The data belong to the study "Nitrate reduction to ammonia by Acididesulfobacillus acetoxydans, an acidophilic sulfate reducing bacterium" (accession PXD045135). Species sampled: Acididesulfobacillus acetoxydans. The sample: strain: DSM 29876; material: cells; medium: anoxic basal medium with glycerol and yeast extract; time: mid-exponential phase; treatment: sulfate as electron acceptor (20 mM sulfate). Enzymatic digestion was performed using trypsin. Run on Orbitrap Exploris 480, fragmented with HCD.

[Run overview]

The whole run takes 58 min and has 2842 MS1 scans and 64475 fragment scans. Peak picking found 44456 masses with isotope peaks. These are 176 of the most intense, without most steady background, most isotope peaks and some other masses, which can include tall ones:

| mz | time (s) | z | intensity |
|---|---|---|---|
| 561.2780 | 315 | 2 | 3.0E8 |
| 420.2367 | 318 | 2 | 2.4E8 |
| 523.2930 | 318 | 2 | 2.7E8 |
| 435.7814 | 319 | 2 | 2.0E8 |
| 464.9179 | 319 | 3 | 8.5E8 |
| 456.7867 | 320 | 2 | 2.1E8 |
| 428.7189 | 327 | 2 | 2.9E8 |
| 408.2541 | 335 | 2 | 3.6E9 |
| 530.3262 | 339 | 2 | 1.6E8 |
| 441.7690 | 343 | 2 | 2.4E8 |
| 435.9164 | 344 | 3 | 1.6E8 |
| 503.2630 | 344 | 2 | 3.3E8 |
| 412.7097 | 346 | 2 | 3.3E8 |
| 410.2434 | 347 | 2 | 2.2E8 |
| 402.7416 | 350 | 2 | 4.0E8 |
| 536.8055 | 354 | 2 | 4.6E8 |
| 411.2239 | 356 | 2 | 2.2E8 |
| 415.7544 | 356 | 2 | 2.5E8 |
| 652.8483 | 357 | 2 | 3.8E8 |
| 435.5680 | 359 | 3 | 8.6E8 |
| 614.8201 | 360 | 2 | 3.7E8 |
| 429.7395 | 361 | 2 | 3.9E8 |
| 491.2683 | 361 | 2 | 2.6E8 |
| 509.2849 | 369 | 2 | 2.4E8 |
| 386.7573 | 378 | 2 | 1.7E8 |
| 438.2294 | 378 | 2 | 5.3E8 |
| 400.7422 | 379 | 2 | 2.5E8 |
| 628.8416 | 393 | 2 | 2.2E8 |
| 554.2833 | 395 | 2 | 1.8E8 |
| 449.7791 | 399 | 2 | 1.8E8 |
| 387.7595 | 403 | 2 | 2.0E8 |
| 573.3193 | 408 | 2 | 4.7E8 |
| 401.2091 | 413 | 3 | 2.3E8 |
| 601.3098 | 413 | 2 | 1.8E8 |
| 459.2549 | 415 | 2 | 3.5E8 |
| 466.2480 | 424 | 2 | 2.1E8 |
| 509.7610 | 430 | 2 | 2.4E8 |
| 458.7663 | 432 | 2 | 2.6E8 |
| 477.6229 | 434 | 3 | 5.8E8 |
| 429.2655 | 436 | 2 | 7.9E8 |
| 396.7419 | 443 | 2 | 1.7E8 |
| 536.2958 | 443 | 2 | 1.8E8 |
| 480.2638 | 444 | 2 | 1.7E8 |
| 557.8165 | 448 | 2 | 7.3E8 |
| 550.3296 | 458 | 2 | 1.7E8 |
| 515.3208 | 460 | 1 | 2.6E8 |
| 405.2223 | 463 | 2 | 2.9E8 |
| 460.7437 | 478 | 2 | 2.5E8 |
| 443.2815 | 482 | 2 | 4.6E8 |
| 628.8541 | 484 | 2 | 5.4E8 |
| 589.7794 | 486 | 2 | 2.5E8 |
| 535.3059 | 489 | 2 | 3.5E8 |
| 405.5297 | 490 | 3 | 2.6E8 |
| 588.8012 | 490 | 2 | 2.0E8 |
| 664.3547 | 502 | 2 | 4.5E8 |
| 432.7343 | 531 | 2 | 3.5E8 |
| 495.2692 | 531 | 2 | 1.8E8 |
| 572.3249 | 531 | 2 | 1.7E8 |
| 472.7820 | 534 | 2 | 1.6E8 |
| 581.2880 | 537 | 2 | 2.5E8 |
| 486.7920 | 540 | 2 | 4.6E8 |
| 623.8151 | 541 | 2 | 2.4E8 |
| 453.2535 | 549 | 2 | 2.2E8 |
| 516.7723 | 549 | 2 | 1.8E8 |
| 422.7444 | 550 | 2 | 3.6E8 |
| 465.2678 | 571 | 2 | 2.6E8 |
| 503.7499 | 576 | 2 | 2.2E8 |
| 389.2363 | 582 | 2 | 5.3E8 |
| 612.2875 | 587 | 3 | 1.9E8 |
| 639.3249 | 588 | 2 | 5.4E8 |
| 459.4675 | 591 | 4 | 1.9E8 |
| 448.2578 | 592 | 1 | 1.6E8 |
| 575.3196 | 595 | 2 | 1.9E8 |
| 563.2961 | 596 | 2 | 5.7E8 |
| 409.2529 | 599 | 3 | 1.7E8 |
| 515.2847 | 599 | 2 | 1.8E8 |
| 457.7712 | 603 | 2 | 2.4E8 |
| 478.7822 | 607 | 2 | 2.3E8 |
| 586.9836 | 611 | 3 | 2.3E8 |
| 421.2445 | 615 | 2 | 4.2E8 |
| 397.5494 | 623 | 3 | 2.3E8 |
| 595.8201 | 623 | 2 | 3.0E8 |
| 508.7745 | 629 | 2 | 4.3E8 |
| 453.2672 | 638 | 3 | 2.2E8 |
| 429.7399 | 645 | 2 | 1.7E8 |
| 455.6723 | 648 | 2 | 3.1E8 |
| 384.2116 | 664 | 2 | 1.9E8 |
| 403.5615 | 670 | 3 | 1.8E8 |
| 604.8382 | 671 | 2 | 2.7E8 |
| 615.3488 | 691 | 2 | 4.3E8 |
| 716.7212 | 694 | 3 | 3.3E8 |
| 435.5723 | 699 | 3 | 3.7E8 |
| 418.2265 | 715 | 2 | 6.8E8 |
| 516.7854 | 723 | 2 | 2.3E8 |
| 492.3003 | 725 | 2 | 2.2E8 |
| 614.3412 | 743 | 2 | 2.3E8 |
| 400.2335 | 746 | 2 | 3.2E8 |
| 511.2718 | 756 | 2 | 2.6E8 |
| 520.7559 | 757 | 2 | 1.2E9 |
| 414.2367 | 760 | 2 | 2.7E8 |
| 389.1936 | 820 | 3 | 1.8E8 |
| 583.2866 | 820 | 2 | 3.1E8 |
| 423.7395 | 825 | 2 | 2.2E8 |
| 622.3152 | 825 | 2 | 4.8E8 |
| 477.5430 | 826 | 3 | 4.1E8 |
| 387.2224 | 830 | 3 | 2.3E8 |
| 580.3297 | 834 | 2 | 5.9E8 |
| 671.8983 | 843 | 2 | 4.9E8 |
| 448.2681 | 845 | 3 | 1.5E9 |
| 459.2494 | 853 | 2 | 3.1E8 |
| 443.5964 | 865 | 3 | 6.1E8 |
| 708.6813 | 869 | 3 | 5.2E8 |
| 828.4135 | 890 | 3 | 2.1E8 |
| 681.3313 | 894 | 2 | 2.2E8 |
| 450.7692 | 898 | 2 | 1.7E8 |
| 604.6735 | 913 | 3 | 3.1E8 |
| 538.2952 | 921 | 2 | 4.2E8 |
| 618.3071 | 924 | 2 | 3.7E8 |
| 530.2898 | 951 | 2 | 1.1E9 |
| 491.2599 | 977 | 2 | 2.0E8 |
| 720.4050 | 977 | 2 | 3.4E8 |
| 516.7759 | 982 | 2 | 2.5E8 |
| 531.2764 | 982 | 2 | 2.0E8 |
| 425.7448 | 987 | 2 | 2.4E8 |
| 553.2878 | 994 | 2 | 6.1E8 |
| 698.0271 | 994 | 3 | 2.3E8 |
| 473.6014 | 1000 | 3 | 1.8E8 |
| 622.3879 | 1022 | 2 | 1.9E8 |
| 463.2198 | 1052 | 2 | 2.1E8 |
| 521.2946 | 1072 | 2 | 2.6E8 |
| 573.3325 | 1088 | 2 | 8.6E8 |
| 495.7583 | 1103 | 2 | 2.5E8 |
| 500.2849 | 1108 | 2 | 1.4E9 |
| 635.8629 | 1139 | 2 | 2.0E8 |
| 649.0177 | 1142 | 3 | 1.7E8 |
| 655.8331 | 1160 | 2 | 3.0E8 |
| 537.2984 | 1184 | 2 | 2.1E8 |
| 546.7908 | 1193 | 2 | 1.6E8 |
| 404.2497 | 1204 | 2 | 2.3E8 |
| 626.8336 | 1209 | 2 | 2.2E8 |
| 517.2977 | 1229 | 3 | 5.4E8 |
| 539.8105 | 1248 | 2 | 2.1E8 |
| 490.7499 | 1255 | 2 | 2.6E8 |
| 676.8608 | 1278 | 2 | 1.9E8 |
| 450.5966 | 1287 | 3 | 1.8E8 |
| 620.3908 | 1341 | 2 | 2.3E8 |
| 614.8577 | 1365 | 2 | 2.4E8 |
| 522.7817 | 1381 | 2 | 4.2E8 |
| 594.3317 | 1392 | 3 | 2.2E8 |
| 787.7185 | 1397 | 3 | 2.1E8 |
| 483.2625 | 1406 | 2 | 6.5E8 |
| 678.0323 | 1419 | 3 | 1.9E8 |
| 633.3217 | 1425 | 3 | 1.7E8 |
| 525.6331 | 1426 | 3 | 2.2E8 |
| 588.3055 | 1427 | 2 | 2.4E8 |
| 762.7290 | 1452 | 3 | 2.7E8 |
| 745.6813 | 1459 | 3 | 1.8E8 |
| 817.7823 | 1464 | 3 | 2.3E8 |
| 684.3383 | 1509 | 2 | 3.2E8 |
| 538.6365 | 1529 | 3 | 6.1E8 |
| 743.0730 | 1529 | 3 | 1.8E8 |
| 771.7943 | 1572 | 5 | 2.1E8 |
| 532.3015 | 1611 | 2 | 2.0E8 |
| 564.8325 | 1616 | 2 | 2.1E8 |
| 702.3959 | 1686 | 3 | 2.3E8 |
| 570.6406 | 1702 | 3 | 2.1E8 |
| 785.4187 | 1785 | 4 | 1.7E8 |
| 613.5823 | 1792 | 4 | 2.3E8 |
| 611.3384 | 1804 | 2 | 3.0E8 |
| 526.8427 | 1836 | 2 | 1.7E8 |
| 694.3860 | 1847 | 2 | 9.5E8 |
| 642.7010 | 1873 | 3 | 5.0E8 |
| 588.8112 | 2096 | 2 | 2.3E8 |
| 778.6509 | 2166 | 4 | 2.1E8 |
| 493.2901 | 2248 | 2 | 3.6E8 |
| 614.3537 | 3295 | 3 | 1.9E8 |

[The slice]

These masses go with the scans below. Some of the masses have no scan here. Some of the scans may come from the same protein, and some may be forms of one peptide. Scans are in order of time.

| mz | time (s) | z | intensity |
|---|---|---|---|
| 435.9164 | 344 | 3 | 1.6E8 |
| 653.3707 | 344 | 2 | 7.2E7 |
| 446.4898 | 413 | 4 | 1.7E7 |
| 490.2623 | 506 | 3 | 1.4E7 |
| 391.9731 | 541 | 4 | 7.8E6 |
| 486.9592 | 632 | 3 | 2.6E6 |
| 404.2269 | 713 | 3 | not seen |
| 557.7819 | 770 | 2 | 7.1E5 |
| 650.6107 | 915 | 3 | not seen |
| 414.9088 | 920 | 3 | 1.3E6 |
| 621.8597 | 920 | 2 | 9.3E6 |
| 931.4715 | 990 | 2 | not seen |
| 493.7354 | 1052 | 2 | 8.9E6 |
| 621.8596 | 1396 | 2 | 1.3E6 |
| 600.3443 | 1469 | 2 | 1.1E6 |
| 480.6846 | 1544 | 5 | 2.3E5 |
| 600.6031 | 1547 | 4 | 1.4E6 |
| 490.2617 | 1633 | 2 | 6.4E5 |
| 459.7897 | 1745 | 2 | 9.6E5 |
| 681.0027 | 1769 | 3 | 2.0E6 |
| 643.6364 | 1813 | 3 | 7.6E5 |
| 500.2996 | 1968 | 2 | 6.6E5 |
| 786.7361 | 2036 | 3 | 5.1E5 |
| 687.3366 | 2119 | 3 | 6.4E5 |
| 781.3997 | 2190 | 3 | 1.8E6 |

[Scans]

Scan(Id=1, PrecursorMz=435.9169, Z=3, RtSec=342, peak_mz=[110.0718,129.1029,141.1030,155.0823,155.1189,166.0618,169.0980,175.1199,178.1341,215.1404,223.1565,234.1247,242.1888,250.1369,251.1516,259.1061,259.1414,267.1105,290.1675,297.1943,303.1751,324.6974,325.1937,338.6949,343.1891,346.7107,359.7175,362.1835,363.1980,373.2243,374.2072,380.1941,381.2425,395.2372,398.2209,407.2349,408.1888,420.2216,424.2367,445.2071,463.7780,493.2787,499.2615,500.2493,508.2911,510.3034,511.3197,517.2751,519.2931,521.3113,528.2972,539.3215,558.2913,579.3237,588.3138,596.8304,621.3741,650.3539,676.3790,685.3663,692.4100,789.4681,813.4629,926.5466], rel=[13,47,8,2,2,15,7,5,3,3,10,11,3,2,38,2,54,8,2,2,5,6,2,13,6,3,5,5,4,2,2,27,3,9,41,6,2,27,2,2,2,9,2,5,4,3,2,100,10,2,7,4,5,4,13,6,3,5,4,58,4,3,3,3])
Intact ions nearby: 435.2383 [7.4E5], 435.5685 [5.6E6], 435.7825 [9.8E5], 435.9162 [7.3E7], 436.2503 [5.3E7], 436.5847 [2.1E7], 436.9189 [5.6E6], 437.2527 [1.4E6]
Annotation:
175.1199 → y1 +R
363.1980 → y3 +ST
420.2216 → y4 +G
517.2751 → y5 +P
259.1414 → y5^2+
588.3138 → y6 +A
685.3663 → y7 +P
343.1891 → y7^2+
813.4629 → y8 +K
407.2349 → y8^2+
926.5466 → y9 +L
463.7780 → y9^2+
528.2972 → y10^2+ +E
596.8304 → y11^2+ +H
398.2209 → y11^3+
251.1516 → b2 +LH
380.1941 → b3 +E
493.2787 → b4 +L
621.3741 → b5 +K
359.7175 → b6^2+ +P
789.4681 → b7 +A
395.2372 → b7^2+
499.2615 → y5-H2O
500.2493 → y5-NH3
250.1369 → y5-H2O^2+
519.2931 → y10-H2O^2+
362.1835 → b3-H2O
223.1565 → a2
141.1030 → internal PA-CO
155.0823 → internal PG
169.0980 → internal PA
242.1888 → internal LK
267.1105 → internal HE
297.1943 → internal KPA
508.2911 → internal HELK
110.0718 → immonium H
Best match: LHELKPAPGSTR, probability 99%
Source protein: Large ribosomal subunit protein uL15 (rplO, A0A8S0X3J8)

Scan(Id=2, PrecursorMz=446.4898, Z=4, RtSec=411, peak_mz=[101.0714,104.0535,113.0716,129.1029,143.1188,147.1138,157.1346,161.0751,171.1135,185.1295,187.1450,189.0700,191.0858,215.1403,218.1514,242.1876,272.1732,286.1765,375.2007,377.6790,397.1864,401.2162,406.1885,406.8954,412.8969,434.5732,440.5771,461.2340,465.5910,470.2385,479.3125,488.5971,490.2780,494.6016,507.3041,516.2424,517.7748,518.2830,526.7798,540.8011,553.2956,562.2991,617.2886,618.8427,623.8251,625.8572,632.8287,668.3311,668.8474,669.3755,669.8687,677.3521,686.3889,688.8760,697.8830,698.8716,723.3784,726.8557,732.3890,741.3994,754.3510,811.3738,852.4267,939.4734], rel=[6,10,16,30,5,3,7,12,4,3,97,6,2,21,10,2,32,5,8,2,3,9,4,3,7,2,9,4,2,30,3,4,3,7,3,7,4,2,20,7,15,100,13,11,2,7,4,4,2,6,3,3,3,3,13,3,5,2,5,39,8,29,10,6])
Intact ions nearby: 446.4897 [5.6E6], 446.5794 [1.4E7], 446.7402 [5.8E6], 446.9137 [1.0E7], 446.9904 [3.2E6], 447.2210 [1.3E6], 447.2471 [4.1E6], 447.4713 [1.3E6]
Annotation:
147.1138 → y1 +K
218.1514 → y2 +A
686.3889 → y7
490.2780 → y9^2+ +HR
540.8011 → y10^2+ +T
625.8572 → y12^2+ +GL
669.3755 → y13^2+ +S
697.8830 → y14^2+ +G
465.5910 → y14^3+
741.3994 → y15^2+ +S
494.6016 → y15^3+
171.1135 → b2 +IG
129.1029 → y1-H2O
688.8760 → y14-H2O^2+
732.3890 → y15-H2O^2+
143.1188 → a2
104.0535 → immonium M
Best match: IGMSGSGLTHRPAGKDAK, probability 99%
Source protein: Acetate kinase (ackA, A0A8S0Y446)
Likely also present: TLALKGHTDEPR (3+), giving b2 215.1403, y2 272.1732, b3 286.1765, y3 401.2162, y4 516.2424, y5 617.2886, y6 754.3510, y7 811.3738, y8 939.4734

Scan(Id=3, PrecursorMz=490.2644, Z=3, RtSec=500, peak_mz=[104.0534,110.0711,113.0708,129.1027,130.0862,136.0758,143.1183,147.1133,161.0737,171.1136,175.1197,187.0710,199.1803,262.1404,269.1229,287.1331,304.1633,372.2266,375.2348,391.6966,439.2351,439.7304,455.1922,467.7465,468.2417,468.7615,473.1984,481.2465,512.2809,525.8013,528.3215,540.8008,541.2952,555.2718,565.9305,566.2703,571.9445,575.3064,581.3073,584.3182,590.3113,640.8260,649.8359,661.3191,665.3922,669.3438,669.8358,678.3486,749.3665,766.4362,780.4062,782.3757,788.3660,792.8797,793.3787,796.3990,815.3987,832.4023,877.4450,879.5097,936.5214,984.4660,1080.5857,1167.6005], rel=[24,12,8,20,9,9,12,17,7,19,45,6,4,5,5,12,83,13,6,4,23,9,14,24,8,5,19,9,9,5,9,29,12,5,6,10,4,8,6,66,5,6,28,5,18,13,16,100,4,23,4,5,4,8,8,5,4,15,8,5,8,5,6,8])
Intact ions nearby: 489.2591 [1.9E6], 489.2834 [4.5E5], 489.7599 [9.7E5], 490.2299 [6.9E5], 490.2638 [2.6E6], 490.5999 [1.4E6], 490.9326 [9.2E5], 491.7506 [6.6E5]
Compared with scan 2, the neutral mass is about 314.16 Da lighter. Recurring here: that scan's b2 and y1. Moved by the same mass, divided by the ion's charge: that scan's y7 to 372.2266 (y4 here), y14^2+ to 540.8008 (y11^2+ here), y15^2+ to 584.3182 (y12^2+ here).
Annotation:
147.1133 → y1 +K
372.2266 → y4 +PAG
528.3215 → y5 +R
665.3922 → y6 +H
766.4362 → y7 +T
879.5097 → y8 +L
936.5214 → y9 +G
512.2809 → y10^2+ +S
1080.5857 → y11 +G
540.8008 → y11^2+
1167.6005 → y12 +S
584.3182 → y12^2+
649.8359 → y13^2+ +M
678.3486 → y14^2+ +G
171.1136 → b2 +IG
129.1027 → y1-H2O
130.0862 → y1-NH3
575.3064 → y12-H2O^2+
640.8260 → y13-H2O^2+
669.3438 → y14-H2O^2+
669.8358 → y14-NH3^2+
143.1183 → a2
104.0534 → immonium M
110.0711 → immonium H
Best match: IGMSGSGLTHRPAGK, probability 99%
Source protein: Acetate kinase (ackA, A0A8S0Y446)

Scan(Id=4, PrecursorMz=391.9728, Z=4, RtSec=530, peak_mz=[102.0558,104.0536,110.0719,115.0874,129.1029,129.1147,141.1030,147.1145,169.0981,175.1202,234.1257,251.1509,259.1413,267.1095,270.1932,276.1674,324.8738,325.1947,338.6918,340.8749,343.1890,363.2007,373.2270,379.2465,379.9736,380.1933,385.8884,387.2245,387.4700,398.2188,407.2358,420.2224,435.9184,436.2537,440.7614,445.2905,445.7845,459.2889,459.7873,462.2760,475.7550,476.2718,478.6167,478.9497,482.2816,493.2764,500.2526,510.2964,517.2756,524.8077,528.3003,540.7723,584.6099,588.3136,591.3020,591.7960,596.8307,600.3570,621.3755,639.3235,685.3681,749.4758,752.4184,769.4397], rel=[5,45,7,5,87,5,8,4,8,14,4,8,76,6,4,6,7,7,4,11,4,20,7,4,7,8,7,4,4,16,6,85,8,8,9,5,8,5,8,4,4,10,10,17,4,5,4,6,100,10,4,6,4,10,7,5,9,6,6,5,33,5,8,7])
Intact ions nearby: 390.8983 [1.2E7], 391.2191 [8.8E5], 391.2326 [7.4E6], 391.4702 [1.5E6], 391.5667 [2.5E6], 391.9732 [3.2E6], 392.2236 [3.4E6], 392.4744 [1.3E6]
Compared with scan 1, the neutral mass is about 259.13 Da heavier. Shared peaks include scan 1's y5^2+, y6, y7, y7^2+, y8^2+, y10^2+, y11^2+ and y11^3+. Shifted by that mass, divided by the ion's charge: scan 1's b2 to 510.2964 (b4 here), b4 to 752.4184 (b6 here), b7^2+ to 524.8077 (b9^2+ here).
Annotation:
175.1202 → y1 +R
276.1674 → y2 +T
363.2007 → y3 +S
420.2224 → y4 +G
517.2756 → y5 +P
259.1413 → y5^2+
588.3136 → y6 +A
685.3681 → y7 +P
343.1890 → y7^2+
407.2358 → y8^2+ +K
528.3003 → y10^2+ +EL
596.8307 → y11^2+ +H
398.2188 → y11^3+
435.9184 → y12^3+ +L
478.6167 → y13^3+ +K
373.2270 → b3 +MKL
510.2964 → b4 +H
752.4184 → b6 +EL
440.7614 → b7^2+ +K
524.8077 → b9^2+ +PA
500.2526 → y5-NH3
387.4700 → precursor-H2O^4+
141.1030 → internal PA-CO
169.0981 → internal PA
251.1509 → internal LH
267.1095 → internal HE
379.2465 → internal KLH
380.1933 → internal LHE
102.0558 → immonium E
104.0536 → immonium M
110.0719 → immonium H
129.1147 → immonium R
436.2537 → y12^3+ iso1
478.9497 → y13^3+ iso1
Best match: MKLHELKPAPGSTR, probability 99%
Source protein: Large ribosomal subunit protein uL15 (rplO, A0A8S0X3J8)

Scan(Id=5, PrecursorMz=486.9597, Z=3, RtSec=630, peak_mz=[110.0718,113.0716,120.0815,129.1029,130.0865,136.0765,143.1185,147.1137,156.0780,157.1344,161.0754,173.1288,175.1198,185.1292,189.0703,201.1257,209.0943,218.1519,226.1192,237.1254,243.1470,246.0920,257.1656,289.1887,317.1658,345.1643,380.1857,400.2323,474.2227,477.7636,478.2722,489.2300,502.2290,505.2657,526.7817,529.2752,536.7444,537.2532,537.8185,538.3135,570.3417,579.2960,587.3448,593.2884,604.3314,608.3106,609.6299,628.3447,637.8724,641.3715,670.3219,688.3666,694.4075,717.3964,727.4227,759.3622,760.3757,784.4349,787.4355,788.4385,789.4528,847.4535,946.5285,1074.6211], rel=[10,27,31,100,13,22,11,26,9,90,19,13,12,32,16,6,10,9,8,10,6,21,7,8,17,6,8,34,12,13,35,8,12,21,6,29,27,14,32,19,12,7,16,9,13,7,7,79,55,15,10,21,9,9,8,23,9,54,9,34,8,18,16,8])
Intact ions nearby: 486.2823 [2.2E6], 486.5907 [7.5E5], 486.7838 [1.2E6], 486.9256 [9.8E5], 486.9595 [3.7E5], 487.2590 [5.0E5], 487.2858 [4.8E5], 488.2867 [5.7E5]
Annotation:
147.1137 → y1 +K
218.1519 → y2 +A
289.1887 → y3 +A
505.2657 → y5 +SE
604.3314 → y6 +V
847.4535 → y8 +DK
946.5285 → y9 +V
1074.6211 → y10 +K
537.8185 → y10^2+
587.3448 → y11^2+ +V
637.8724 → y12^2+ +T
694.4075 → y13^2+ +L
185.1292 → b2 +AL
129.1029 → y1-H2O
130.0865 → y1-NH3
201.1257 → y2-NH3
157.1344 → a2
Best match: ALTVKVDKVSEAAK, probability 99%
Source protein: Large ribosomal subunit protein uL15 (rplO, A0A8S0X3J8)
Likely also present: GMGVVEPQR (2+), giving y1 175.1198, b2 189.0703, b3 246.0920, y3 400.2323, y4 529.2752, y5 628.3447, b7 670.3219, y7 784.4349

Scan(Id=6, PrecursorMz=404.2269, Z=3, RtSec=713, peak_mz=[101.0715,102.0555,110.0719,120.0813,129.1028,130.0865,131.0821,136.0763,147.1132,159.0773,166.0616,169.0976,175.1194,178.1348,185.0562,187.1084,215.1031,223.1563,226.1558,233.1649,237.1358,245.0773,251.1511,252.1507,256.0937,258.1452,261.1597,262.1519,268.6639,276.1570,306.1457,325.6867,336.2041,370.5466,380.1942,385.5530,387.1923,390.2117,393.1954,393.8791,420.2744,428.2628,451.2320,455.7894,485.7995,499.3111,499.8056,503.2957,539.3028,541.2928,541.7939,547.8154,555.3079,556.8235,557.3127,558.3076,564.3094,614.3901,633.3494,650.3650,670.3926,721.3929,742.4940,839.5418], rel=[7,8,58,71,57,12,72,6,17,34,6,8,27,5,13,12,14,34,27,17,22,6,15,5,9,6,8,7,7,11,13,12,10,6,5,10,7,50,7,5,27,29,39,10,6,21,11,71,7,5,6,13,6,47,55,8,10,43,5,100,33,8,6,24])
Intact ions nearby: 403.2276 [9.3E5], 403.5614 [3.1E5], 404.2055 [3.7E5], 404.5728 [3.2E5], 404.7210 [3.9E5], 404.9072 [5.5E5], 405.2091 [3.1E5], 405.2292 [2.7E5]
Annotation: no assignments
Best match: unassigned

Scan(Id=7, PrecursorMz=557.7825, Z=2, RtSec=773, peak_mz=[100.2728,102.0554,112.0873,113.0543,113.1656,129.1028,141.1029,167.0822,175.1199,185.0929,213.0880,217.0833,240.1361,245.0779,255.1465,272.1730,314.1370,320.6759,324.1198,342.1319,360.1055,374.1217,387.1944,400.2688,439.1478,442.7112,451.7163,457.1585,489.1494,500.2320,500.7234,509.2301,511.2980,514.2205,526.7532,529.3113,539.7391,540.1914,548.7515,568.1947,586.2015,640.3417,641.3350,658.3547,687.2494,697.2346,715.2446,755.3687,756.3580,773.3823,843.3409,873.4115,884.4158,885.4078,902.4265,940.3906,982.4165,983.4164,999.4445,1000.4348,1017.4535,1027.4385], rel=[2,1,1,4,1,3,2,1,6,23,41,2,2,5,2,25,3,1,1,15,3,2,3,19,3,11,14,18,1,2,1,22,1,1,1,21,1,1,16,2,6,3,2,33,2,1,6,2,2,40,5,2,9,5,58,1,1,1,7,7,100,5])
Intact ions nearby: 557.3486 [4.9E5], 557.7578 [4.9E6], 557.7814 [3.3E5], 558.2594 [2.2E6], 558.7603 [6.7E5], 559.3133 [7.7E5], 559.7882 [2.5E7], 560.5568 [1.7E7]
Annotation:
873.4115 → y6
129.1028 → y1-H2O
102.0554 → immonium E
112.0873 → immonium R-NH3
Best match: GAIEDYYRK, probability 60%
Source protein: NIF system FeS cluster assembly, NifU, N-terminal (DEACI_2117, A0A8S0X594), if the peptide is right

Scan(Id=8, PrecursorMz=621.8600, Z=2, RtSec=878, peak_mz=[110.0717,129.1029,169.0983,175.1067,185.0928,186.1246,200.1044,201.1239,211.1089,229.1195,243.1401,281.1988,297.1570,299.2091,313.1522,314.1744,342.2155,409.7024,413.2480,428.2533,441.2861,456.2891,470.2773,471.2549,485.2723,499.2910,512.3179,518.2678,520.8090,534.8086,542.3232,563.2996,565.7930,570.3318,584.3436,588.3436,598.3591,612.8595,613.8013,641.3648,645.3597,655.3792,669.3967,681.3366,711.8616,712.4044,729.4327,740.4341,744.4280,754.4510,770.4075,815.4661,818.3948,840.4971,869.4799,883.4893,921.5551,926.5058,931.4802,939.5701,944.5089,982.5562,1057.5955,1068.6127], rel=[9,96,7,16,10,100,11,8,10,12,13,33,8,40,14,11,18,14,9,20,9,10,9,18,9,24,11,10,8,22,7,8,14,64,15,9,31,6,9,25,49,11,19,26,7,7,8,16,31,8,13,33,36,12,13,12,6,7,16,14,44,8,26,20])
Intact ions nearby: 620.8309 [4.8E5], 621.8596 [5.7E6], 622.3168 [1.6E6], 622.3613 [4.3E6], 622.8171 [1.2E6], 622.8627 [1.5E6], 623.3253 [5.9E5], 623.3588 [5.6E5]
Annotation:
175.1067 → y2 +VG
588.3436 → y6
645.3597 → y7 +G
744.4280 → y8 +V
815.4661 → y9 +A
944.5089 → y10 +E
1057.5955 → y11 +I
186.1246 → b2 +GK
299.2091 → b3 +I
428.2533 → b4 +E
499.2910 → b5 +A
598.3591 → b6 +V
655.3792 → b7 +G
712.4044 → b8 +G
840.4971 → b9 +K
939.5701 → b10 +V
1068.6127 → b11 +E
534.8086 → b11^2+
584.3436 → b12^2+ +V
570.3318 → y6-H2O
314.1744 → y7-H2O^2+
926.5058 → y10-H2O
169.0983 → b2-NH3
281.1988 → b3-H2O
921.5551 → b10-H2O
612.8595 → precursor-H2O^2+
201.1239 → internal VE-CO
211.1089 → internal VE-H2O
229.1195 → internal VE
342.2155 → internal VGGK
Best match: GKIEAVGGKVEVG, probability 99%
Source protein: Large ribosomal subunit protein uL15 (rplO, A0A8S0X3J8)

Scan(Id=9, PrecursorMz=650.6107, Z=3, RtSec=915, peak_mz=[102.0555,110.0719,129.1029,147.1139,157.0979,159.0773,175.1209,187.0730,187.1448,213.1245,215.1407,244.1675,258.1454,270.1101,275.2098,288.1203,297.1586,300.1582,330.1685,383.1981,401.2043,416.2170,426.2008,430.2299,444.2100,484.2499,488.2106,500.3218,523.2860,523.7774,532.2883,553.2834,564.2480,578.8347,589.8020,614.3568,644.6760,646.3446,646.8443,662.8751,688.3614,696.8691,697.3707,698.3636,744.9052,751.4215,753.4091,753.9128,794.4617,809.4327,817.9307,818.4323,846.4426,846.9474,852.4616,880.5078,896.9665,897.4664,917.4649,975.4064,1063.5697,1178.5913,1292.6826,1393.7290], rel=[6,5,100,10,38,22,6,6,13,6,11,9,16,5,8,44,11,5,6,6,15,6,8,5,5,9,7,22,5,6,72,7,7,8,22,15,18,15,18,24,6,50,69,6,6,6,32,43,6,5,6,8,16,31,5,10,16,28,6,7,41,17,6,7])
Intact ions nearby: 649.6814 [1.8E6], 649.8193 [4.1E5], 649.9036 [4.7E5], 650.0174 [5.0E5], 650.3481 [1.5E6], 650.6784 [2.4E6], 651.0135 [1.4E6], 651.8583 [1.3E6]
Annotation: no assignments
Best match: no confident match
A peptide near this m/z would explain some peaks: GVTGEITIDPNTHNPQKK (3+), giving y1 147.1139, b2 157.0979, b3 258.1454, y2 275.2098, b5 444.2100, y4 500.3218, y6 751.4215, y9 1063.5697, y10 1178.5913

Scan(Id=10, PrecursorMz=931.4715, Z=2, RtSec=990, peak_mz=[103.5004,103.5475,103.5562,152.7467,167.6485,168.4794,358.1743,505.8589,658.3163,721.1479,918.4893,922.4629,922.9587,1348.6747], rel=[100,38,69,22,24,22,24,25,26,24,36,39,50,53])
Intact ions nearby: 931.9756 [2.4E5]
Annotation:
918.4893 → y8
1348.6747 → y12
358.1743 → b5
922.4629 → precursor-H2O^2+
922.9587 → precursor-NH3^2+
Best match: SGGGVRPGFEGGQQPLYR, probability 60%
Source protein: Large ribosomal subunit protein uL15 (rplO, A0A8S0X3J8), if the peptide is right

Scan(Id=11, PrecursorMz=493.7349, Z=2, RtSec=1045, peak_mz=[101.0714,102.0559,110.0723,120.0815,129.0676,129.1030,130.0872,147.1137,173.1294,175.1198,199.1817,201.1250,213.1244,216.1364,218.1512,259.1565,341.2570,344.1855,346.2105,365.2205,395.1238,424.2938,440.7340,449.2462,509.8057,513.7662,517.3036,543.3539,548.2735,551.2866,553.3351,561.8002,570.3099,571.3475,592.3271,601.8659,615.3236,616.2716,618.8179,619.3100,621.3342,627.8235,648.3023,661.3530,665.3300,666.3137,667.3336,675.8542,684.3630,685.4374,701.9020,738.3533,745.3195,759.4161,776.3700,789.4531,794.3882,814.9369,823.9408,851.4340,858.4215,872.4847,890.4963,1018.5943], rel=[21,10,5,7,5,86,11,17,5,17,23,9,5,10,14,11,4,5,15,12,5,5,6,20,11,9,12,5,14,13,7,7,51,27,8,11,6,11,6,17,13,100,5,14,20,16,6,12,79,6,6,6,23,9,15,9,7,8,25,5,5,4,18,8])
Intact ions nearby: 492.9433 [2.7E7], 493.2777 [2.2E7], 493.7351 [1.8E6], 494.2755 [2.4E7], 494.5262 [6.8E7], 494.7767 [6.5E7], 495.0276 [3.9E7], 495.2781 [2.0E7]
Annotation:
175.1198 → y1 +R
616.2716 → y4 +DYY
745.3195 → y5 +E
129.0676 → b2 +GA
101.0714 → a2
102.0559 → immonium E
Best match: GAIEDYYR, probability 90%
Source protein: NIF system FeS cluster assembly, NifU, N-terminal (DEACI_2117, A0A8S0X594)
Likely also present: KVLTEIQNGEFAK (3+), giving y1 147.1137, y2 218.1512, b3 341.2570, y3 365.2205, y5 551.2866, b5 571.3475, y6 665.3300

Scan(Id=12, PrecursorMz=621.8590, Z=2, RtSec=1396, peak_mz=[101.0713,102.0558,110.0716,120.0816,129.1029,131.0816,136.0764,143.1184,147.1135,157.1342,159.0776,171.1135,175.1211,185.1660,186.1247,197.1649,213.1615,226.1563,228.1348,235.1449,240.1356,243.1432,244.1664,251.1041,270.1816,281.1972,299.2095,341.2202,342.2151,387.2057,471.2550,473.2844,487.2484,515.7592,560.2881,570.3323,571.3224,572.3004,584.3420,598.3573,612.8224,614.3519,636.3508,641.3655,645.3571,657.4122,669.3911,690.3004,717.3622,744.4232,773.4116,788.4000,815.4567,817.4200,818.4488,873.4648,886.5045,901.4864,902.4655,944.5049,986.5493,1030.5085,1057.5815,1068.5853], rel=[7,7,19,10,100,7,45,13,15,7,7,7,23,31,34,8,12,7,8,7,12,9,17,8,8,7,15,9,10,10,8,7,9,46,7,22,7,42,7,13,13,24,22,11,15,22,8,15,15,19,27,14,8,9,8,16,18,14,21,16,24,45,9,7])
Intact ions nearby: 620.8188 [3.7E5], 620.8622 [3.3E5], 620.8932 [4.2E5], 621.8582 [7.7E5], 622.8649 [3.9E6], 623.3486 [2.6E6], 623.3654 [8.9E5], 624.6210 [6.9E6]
Same precursor as scan 8, but 9 min later. The peaks in common include that scan's b3, b6, b12^2+, y7, y8, y9, y10 and y11.
Annotation:
645.3571 → y7
744.4232 → y8 +V
815.4567 → y9 +A
944.5049 → y10 +E
1057.5815 → y11 +I
186.1247 → b2 +GK
299.2095 → b3 +I
598.3573 → b6 +EAV
1068.5853 → b11
584.3420 → b12^2+ +V
570.3323 → y6-H2O
281.1972 → b3-H2O
102.0558 → immonium E
Best match: GKIEAVGGKVEVG, probability 99%
Source protein: Large ribosomal subunit protein uL15 (rplO, A0A8S0X3J8)

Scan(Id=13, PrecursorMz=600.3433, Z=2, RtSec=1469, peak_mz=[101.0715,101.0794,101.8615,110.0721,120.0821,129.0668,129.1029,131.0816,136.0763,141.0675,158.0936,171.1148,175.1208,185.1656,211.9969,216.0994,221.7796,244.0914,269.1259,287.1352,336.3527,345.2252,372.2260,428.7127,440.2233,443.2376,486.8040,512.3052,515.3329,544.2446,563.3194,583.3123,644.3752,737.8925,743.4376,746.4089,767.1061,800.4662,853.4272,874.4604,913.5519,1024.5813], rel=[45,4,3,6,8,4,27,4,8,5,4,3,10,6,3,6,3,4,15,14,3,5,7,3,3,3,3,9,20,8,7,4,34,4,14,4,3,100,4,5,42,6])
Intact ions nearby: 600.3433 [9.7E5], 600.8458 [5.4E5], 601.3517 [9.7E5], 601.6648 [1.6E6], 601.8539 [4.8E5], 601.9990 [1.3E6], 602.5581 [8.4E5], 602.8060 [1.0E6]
Annotation:
175.1208 → y1 +R
345.2252 → y3 +GI
515.3329 → y5 +GL
644.3752 → y6 +E
743.4376 → y7 +V
372.2260 → y7^2+
800.4662 → y8 +G
913.5519 → y9 +L
287.1352 → b3 +ASQ
158.0936 → y1-NH3
1024.5813 → y10-NH3
512.3052 → y10-H2O^2+
141.0675 → b2-H2O
269.1259 → b3-H2O
131.0816 → a2
171.1148 → internal LG
216.0994 → internal SQ
101.0715 → immonium Q
Best match: ASQLGVEGLGIR, probability 99%
Source protein: Gcn5-related N-acetyltransferase (GNAT) domain protein (DEACI_2915, A0A8S0XCD8)

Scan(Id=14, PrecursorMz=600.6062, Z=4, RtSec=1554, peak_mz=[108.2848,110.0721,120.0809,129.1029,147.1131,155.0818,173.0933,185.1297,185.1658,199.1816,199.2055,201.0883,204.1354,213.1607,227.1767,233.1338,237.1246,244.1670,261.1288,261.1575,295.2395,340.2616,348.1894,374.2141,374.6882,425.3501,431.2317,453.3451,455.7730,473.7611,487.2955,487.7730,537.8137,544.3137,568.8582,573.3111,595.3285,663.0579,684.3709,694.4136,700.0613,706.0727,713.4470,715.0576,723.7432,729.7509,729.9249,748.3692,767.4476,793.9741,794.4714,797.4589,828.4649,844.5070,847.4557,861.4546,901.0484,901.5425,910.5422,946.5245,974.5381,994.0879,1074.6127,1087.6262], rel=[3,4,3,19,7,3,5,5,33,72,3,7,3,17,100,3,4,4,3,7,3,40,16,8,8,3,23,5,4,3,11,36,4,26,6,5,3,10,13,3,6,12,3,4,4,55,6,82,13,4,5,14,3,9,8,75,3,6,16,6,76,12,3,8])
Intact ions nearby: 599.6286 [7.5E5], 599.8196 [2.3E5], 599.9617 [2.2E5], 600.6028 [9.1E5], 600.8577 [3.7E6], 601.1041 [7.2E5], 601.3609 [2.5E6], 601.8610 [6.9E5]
Against scan 5, this peptide measures about 940.54 Da heavier. The peaks in common include scan 5's y1, y8, y9, y10, y10^2+ and y13^2+.
Annotation:
147.1131 → y1 +K
847.4557 → y8
946.5245 → y9 +V
473.7611 → y9^2+
1074.6127 → y10 +K
537.8137 → y10^2+
694.4136 → y13^2+ +LTV
729.9249 → y14^2+ +A
793.9741 → y15^2+ +K
844.5070 → y16^2+ +T
901.0484 → y17^2+ +L
994.0879 → y19^2+ +GE
663.0579 → y19^3+
706.0727 → y20^3+ +E
729.7509 → y21^3+ +A
767.4476 → y22^3+ +L
213.1607 → b2 +VL
129.1029 → y1-H2O
185.1658 → a2
794.4714 → y15^2+ iso1
901.5425 → y17^2+ iso1
Best match: VLAEGELTKALTVKVDKVSEAAK, probability 99%
Source protein: Large ribosomal subunit protein uL15 (rplO, A0A8S0X3J8)

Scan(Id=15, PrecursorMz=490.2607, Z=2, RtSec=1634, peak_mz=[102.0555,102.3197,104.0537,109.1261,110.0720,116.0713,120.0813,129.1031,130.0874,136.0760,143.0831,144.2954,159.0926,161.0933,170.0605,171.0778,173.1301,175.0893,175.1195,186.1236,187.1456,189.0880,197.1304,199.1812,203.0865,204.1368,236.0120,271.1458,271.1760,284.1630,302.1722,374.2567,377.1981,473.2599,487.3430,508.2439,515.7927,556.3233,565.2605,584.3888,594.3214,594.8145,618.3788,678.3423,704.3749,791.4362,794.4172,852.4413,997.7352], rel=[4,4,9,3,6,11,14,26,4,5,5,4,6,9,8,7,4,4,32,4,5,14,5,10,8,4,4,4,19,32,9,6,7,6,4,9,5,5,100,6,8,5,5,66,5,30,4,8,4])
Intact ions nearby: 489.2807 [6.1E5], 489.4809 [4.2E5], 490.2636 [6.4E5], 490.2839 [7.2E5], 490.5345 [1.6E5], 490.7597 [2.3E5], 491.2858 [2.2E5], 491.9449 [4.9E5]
Annotation:
175.1195 → y1 +R
377.1981 → y3 +MA
508.2439 → y4 +M
565.2605 → y5 +G
678.3423 → y6 +L
791.4362 → y7 +L
189.0880 → b2 +ST
302.1722 → b3 +L
171.0778 → b2-H2O
284.1630 → b3-H2O
161.0933 → a2
175.0893 → internal MA-CO
203.0865 → internal MA
104.0537 → immonium M
Best match: STLLGMMAR, probability 99%
Source protein: Flagellum-specific ATP synthase (DEACI_0267, A0A8S0Y4I3)

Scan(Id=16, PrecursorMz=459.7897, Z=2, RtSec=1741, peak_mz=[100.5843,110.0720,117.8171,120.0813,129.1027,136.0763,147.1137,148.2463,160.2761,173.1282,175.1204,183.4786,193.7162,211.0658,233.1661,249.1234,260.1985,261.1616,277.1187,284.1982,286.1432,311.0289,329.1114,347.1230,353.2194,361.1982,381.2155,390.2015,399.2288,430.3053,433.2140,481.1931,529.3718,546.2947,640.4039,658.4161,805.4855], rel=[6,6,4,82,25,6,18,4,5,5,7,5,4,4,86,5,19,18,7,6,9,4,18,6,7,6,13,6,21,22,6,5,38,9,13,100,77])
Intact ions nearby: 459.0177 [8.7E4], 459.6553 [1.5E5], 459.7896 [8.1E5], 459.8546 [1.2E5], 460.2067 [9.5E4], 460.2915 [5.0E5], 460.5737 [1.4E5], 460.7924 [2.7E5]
Annotation:
147.1137 → y1 +K
260.1985 → y2 +I
430.3053 → y4 +GL
529.3718 → y5 +V
658.4161 → y6 +E
805.4855 → y7 +F
261.1616 → b2 +LF
390.2015 → b3 +E
546.2947 → b5 +VG
129.1027 → y1-H2O
640.4039 → y6-H2O
233.1661 → a2
249.1234 → internal FE-CO
277.1187 → internal FE
284.1982 → internal GLI
286.1432 → internal EVG
399.2288 → internal EVGL
120.0813 → immonium F
Best match: LFEVGLIK, probability 99%
Source protein: Large ribosomal subunit protein uL15 (rplO, A0A8S0X3J8)

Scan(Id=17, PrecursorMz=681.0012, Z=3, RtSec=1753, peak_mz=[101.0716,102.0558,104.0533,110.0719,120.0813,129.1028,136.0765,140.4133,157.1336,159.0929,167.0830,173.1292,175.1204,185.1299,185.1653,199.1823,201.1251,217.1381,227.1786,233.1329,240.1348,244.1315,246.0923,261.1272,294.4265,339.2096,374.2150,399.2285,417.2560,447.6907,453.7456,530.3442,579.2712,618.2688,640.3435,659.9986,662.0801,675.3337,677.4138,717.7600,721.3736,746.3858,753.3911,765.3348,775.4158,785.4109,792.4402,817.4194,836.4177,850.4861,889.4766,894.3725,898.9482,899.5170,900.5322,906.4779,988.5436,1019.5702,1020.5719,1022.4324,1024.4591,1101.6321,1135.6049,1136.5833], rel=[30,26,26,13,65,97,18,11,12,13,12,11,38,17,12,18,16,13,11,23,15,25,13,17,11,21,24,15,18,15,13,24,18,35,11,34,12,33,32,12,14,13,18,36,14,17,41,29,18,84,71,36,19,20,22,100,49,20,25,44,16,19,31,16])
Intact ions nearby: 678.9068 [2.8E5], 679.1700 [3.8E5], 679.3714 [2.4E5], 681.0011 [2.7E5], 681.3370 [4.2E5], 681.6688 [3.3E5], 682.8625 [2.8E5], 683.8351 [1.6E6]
Annotation:
175.1204 → y1 +R
417.2560 → y3 +NK
530.3442 → y4 +L
677.4138 → y5 +F
339.2096 → y5^2+
792.4402 → y6 +D
906.4779 → y7 +N
453.7456 → y7^2+
1019.5702 → y8 +I
765.3348 → b6
894.3725 → b7 +E
447.6907 → b7^2+
1022.4324 → b8 +Q
775.4158 → y6-NH3
240.1348 → b2-H2O
675.3337 → precursor-NH3^3+
101.0716 → immonium Q
102.0558 → immonium E
104.0533 → immonium M
120.0813 → immonium F
1020.5719 → y8 iso1
Best match: KENMDFEQINDFLNKR, probability 99%
Source protein: Acetate kinase (ackA, A0A8S0Y446)

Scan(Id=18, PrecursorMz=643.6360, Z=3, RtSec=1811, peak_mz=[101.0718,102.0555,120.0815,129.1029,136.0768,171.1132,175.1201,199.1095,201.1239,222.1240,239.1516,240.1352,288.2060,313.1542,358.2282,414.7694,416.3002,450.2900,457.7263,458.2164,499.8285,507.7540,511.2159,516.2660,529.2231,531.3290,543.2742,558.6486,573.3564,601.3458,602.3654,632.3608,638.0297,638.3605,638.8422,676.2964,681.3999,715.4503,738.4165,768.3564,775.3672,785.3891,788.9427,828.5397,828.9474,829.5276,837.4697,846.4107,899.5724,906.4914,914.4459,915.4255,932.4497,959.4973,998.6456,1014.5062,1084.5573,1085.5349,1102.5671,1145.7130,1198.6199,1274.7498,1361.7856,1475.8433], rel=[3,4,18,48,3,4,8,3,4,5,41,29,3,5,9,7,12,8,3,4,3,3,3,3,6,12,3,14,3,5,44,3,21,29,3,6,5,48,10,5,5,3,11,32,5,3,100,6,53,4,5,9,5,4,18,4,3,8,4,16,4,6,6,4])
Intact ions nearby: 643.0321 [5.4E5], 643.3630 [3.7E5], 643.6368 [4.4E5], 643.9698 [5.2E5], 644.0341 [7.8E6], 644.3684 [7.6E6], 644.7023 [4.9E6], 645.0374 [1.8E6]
Annotation:
175.1201 → y1 +R
906.4914 → y7
638.8422 → y10^2+ +EQI
102.0555 → a1
101.0718 → immonium Q
120.0815 → immonium F
Best match: ENM[Oxidation]DFEQINDFLNKR, probability 60%
Source protein: Acetate kinase (ackA, A0A8S0Y446), if the peptide is right
Likely also present: QKPTNSEFVALLADKLR (3+), giving y3 416.3002, y4 531.3290, y5 602.3654, y6 715.4503, y8 899.5724, b8 932.4497, y11 1274.7498, y12 1361.7856

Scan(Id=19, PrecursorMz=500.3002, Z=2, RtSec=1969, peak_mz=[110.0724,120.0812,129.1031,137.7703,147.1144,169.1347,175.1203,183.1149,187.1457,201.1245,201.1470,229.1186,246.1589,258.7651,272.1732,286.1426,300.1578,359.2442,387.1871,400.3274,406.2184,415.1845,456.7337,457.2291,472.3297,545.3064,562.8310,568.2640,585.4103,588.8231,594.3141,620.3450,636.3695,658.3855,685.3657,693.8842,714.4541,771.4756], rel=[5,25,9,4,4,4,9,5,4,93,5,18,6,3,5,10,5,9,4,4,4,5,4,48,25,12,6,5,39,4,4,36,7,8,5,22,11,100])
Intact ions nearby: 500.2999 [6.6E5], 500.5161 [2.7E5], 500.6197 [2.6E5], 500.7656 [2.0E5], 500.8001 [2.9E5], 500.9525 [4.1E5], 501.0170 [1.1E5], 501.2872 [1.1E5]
Annotation:
175.1203 → y1 +R
246.1589 → y2 +A
359.2442 → y3 +L
472.3297 → y4 +L
585.4103 → y5 +I
714.4541 → y6 +E
771.4756 → y7 +G
229.1186 → b2 +DL
286.1426 → b3 +G
415.1845 → b4 +E
201.1245 → a2
387.1871 → a4
300.1578 → internal LGE
Best match: DLGEILLAR, probability 99%
Source protein: Peptidase C26 (DEACI_1351, A0A8S0W2I0)

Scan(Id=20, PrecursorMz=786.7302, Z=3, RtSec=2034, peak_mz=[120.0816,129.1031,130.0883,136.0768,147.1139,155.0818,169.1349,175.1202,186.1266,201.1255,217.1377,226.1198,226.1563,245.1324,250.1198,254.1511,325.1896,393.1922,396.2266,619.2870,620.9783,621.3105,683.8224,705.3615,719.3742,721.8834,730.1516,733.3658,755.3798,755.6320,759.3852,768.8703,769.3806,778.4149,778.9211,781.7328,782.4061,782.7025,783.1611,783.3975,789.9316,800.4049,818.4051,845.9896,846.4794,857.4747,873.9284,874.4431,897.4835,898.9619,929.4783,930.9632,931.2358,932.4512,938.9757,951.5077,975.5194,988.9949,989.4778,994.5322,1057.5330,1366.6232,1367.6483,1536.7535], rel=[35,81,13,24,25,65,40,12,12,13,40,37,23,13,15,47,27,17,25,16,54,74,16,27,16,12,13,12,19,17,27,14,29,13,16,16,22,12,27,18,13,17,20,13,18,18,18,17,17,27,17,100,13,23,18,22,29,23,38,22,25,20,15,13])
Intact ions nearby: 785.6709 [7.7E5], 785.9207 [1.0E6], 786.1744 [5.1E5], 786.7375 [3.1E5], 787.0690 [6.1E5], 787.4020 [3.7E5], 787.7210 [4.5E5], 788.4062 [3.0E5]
Annotation:
175.1202 → y1 +R
393.1922 → y6^2+
932.4512 → y7 +F
1366.6232 → y11
683.8224 → y11^2+
768.8703 → y13^2+ +AV
818.4051 → y14^2+ +V
930.9632 → y16^2+ +PQ
1057.5330 → y19^2+ +PGV
705.3615 → y19^3+
245.1324 → b2 +LM
873.9284 → y15-NH3^2+
898.9619 → y16-CH4SO^2+
217.1377 → a2
254.1511 → internal PGV
325.1896 → internal VPQ
396.2266 → internal PQVA
120.0816 → immonium F
Best match: LMPGVPQVAVFDTAFHQTM[Oxidation]PR, probability 90%
Source protein: Acetate kinase (ackA, A0A8S0Y446)

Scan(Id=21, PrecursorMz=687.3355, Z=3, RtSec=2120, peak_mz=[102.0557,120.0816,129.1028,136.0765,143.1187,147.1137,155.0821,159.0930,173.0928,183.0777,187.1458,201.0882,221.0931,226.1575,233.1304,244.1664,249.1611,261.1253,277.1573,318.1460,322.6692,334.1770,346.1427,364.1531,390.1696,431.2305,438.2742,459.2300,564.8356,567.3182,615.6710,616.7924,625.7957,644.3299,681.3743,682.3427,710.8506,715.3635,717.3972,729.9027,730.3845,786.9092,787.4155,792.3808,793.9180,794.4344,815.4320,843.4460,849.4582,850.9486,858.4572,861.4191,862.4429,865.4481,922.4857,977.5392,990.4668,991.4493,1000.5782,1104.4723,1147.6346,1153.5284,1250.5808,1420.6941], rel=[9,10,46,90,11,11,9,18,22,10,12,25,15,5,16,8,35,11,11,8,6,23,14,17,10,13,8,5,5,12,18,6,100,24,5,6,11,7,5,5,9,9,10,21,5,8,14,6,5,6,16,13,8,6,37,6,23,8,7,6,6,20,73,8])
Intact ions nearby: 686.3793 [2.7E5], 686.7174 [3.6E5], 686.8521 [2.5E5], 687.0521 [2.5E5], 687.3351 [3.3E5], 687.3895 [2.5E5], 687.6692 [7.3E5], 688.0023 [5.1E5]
Annotation:
147.1137 → y1 +K
438.2742 → y3 +KY
567.3182 → y4 +E
730.3845 → y5 +Y
861.4191 → y6 +M
990.4668 → y7 +E
1153.5284 → y8 +Y
1250.5808 → y9 +P
625.7957 → y9^2+
682.3427 → y10^2+ +L
1420.6941 → y11 +G
710.8506 → y11^2+
792.3808 → y12^2+ +Y
201.0882 → b2 +EA
364.1531 → b3 +Y
129.1028 → y1-H2O
616.7924 → y9-H2O^2+
183.0777 → b2-H2O
346.1427 → b3-H2O
459.2300 → b4-H2O
102.0557 → a1
173.0928 → a2
221.0931 → internal YG
233.1304 → internal PY-CO
249.1611 → internal YI-CO
261.1253 → internal PY
277.1573 → internal YI
334.1770 → internal IYG
390.1696 → internal PYE
431.2305 → internal YGLP
136.0765 → immonium Y
Best match: EAYIYGLPYEMYEKYK, probability 99%
Source protein: Acetate kinase (ackA, A0A8S0Y446)

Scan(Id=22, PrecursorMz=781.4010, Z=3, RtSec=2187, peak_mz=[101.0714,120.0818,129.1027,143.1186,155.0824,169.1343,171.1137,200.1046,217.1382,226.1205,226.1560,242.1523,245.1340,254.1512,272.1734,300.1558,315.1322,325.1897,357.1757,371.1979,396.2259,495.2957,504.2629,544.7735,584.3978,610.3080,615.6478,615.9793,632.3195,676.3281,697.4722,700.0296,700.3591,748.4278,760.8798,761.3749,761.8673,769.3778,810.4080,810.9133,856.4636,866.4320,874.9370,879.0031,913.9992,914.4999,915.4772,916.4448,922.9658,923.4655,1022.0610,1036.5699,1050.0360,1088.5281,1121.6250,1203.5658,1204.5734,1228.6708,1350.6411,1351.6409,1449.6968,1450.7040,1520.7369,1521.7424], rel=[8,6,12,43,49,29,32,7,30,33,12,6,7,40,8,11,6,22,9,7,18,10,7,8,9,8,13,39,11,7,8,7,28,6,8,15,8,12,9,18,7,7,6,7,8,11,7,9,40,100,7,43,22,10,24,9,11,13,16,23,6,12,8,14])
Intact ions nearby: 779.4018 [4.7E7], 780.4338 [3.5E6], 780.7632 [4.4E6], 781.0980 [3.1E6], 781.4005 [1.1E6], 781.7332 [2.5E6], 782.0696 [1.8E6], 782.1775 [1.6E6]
Relative to scan 20, this peptide measures about 15.99 Da lighter. The peaks in common include scan 20's b2. Moved by the same mass, divided by the ion's charge: scan 20's y7 to 916.4448, y11 to 1350.6411, y13^2+ to 760.8798, y14^2+ to 810.4080, y16^2+ to 922.9658.
Annotation:
272.1734 → y2 +PR
504.2629 → y4 +TM
632.3195 → y5 +Q
769.3778 → y6 +H
916.4448 → y7 +F
1088.5281 → y9 +TA
544.7735 → y9^2+
1203.5658 → y10 +D
1350.6411 → y11 +F
1449.6968 → y12 +V
1520.7369 → y13 +A
760.8798 → y13^2+
810.4080 → y14^2+ +V
922.9658 → y16^2+ +PQ
700.0296 → y19^3+ +PGV
245.1340 → b2 +LM
1121.6250 → b11-H2O
217.1382 → a2
254.1512 → internal PGV
325.1897 → internal VPQ
396.2259 → internal PQVA
495.2957 → internal PQVAV
101.0714 → immonium Q
120.0818 → immonium F
810.9133 → y14^2+ iso1
1204.5734 → y10 iso1
1351.6409 → y11 iso1
1521.7424 → y13 iso1
Best match: LMPGVPQVAVFDTAFHQTMPR, probability 99%
Source protein: Acetate kinase (ackA, A0A8S0Y446)

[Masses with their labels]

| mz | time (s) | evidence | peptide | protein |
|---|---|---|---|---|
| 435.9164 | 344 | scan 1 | LHELKPAPGSTR | rplO |
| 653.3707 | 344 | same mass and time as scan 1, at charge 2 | LHELKPAPGSTR | rplO |
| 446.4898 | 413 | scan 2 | IGMSGSGLTHRPAGKDAK | ackA |
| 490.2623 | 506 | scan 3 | IGMSGSGLTHRPAGK | ackA |
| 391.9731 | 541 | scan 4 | MKLHELKPAPGSTR | rplO |
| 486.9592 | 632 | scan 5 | ALTVKVDKVSEAAK | rplO |
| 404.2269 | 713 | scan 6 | unlabelled | - |
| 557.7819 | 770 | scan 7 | GAIEDYYRK (uncertain) | NIF system FeS cluster assembly, NifU, N-terminal (A0A8S0X594), if the peptide is right |
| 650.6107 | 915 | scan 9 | unlabelled | - |
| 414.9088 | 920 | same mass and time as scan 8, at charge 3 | GKIEAVGGKVEVG | rplO |
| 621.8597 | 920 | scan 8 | GKIEAVGGKVEVG | rplO |
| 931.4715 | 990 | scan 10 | SGGGVRPGFEGGQQPLYR (uncertain) | rplO, if the peptide is right |
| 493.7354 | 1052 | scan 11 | GAIEDYYR | NIF system FeS cluster assembly, NifU, N-terminal (A0A8S0X594) |
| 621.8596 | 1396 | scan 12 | GKIEAVGGKVEVG | rplO |
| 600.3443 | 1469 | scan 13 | ASQLGVEGLGIR | Gcn5-related N-acetyltransferase (GNAT) domain protein (A0A8S0XCD8) |
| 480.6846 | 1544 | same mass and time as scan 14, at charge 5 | VLAEGELTKALTVKVDKVSEAAK | rplO |
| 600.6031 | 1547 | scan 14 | VLAEGELTKALTVKVDKVSEAAK | rplO |
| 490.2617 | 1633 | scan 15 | STLLGMMAR | Flagellum-specific ATP synthase (A0A8S0Y4I3) |
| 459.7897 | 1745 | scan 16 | LFEVGLIK | rplO |
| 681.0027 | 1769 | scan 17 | KENMDFEQINDFLNKR | ackA |
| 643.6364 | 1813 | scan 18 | ENM[Oxidation]DFEQINDFLNKR (uncertain) | ackA, if the peptide is right |
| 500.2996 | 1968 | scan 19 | DLGEILLAR | Peptidase C26 (A0A8S0W2I0) |
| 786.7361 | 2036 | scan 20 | LMPGVPQVAVFDTAFHQTM[Oxidation]PR | ackA |
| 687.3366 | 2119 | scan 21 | EAYIYGLPYEMYEKYK | ackA |
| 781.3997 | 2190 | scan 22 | LMPGVPQVAVFDTAFHQTMPR | ackA |

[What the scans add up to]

- Scans 1, 4, 5, 8, 12, 14 and 16: 6 peptides of Large ribosomal subunit protein uL15 (rplO, A0A8S0X3J8). These scans cover residues 1-14, 97-104 and 112-147 of its 147 residues. Scan 10 may belong here too.
- Scans 2, 3, 17, 20, 21 and 22: 5 peptides of Acetate kinase (ackA, A0A8S0Y446). These scans cover residues 34-51, 137-173 and 256-271 of its 399 residues. Scan 18 may belong here too.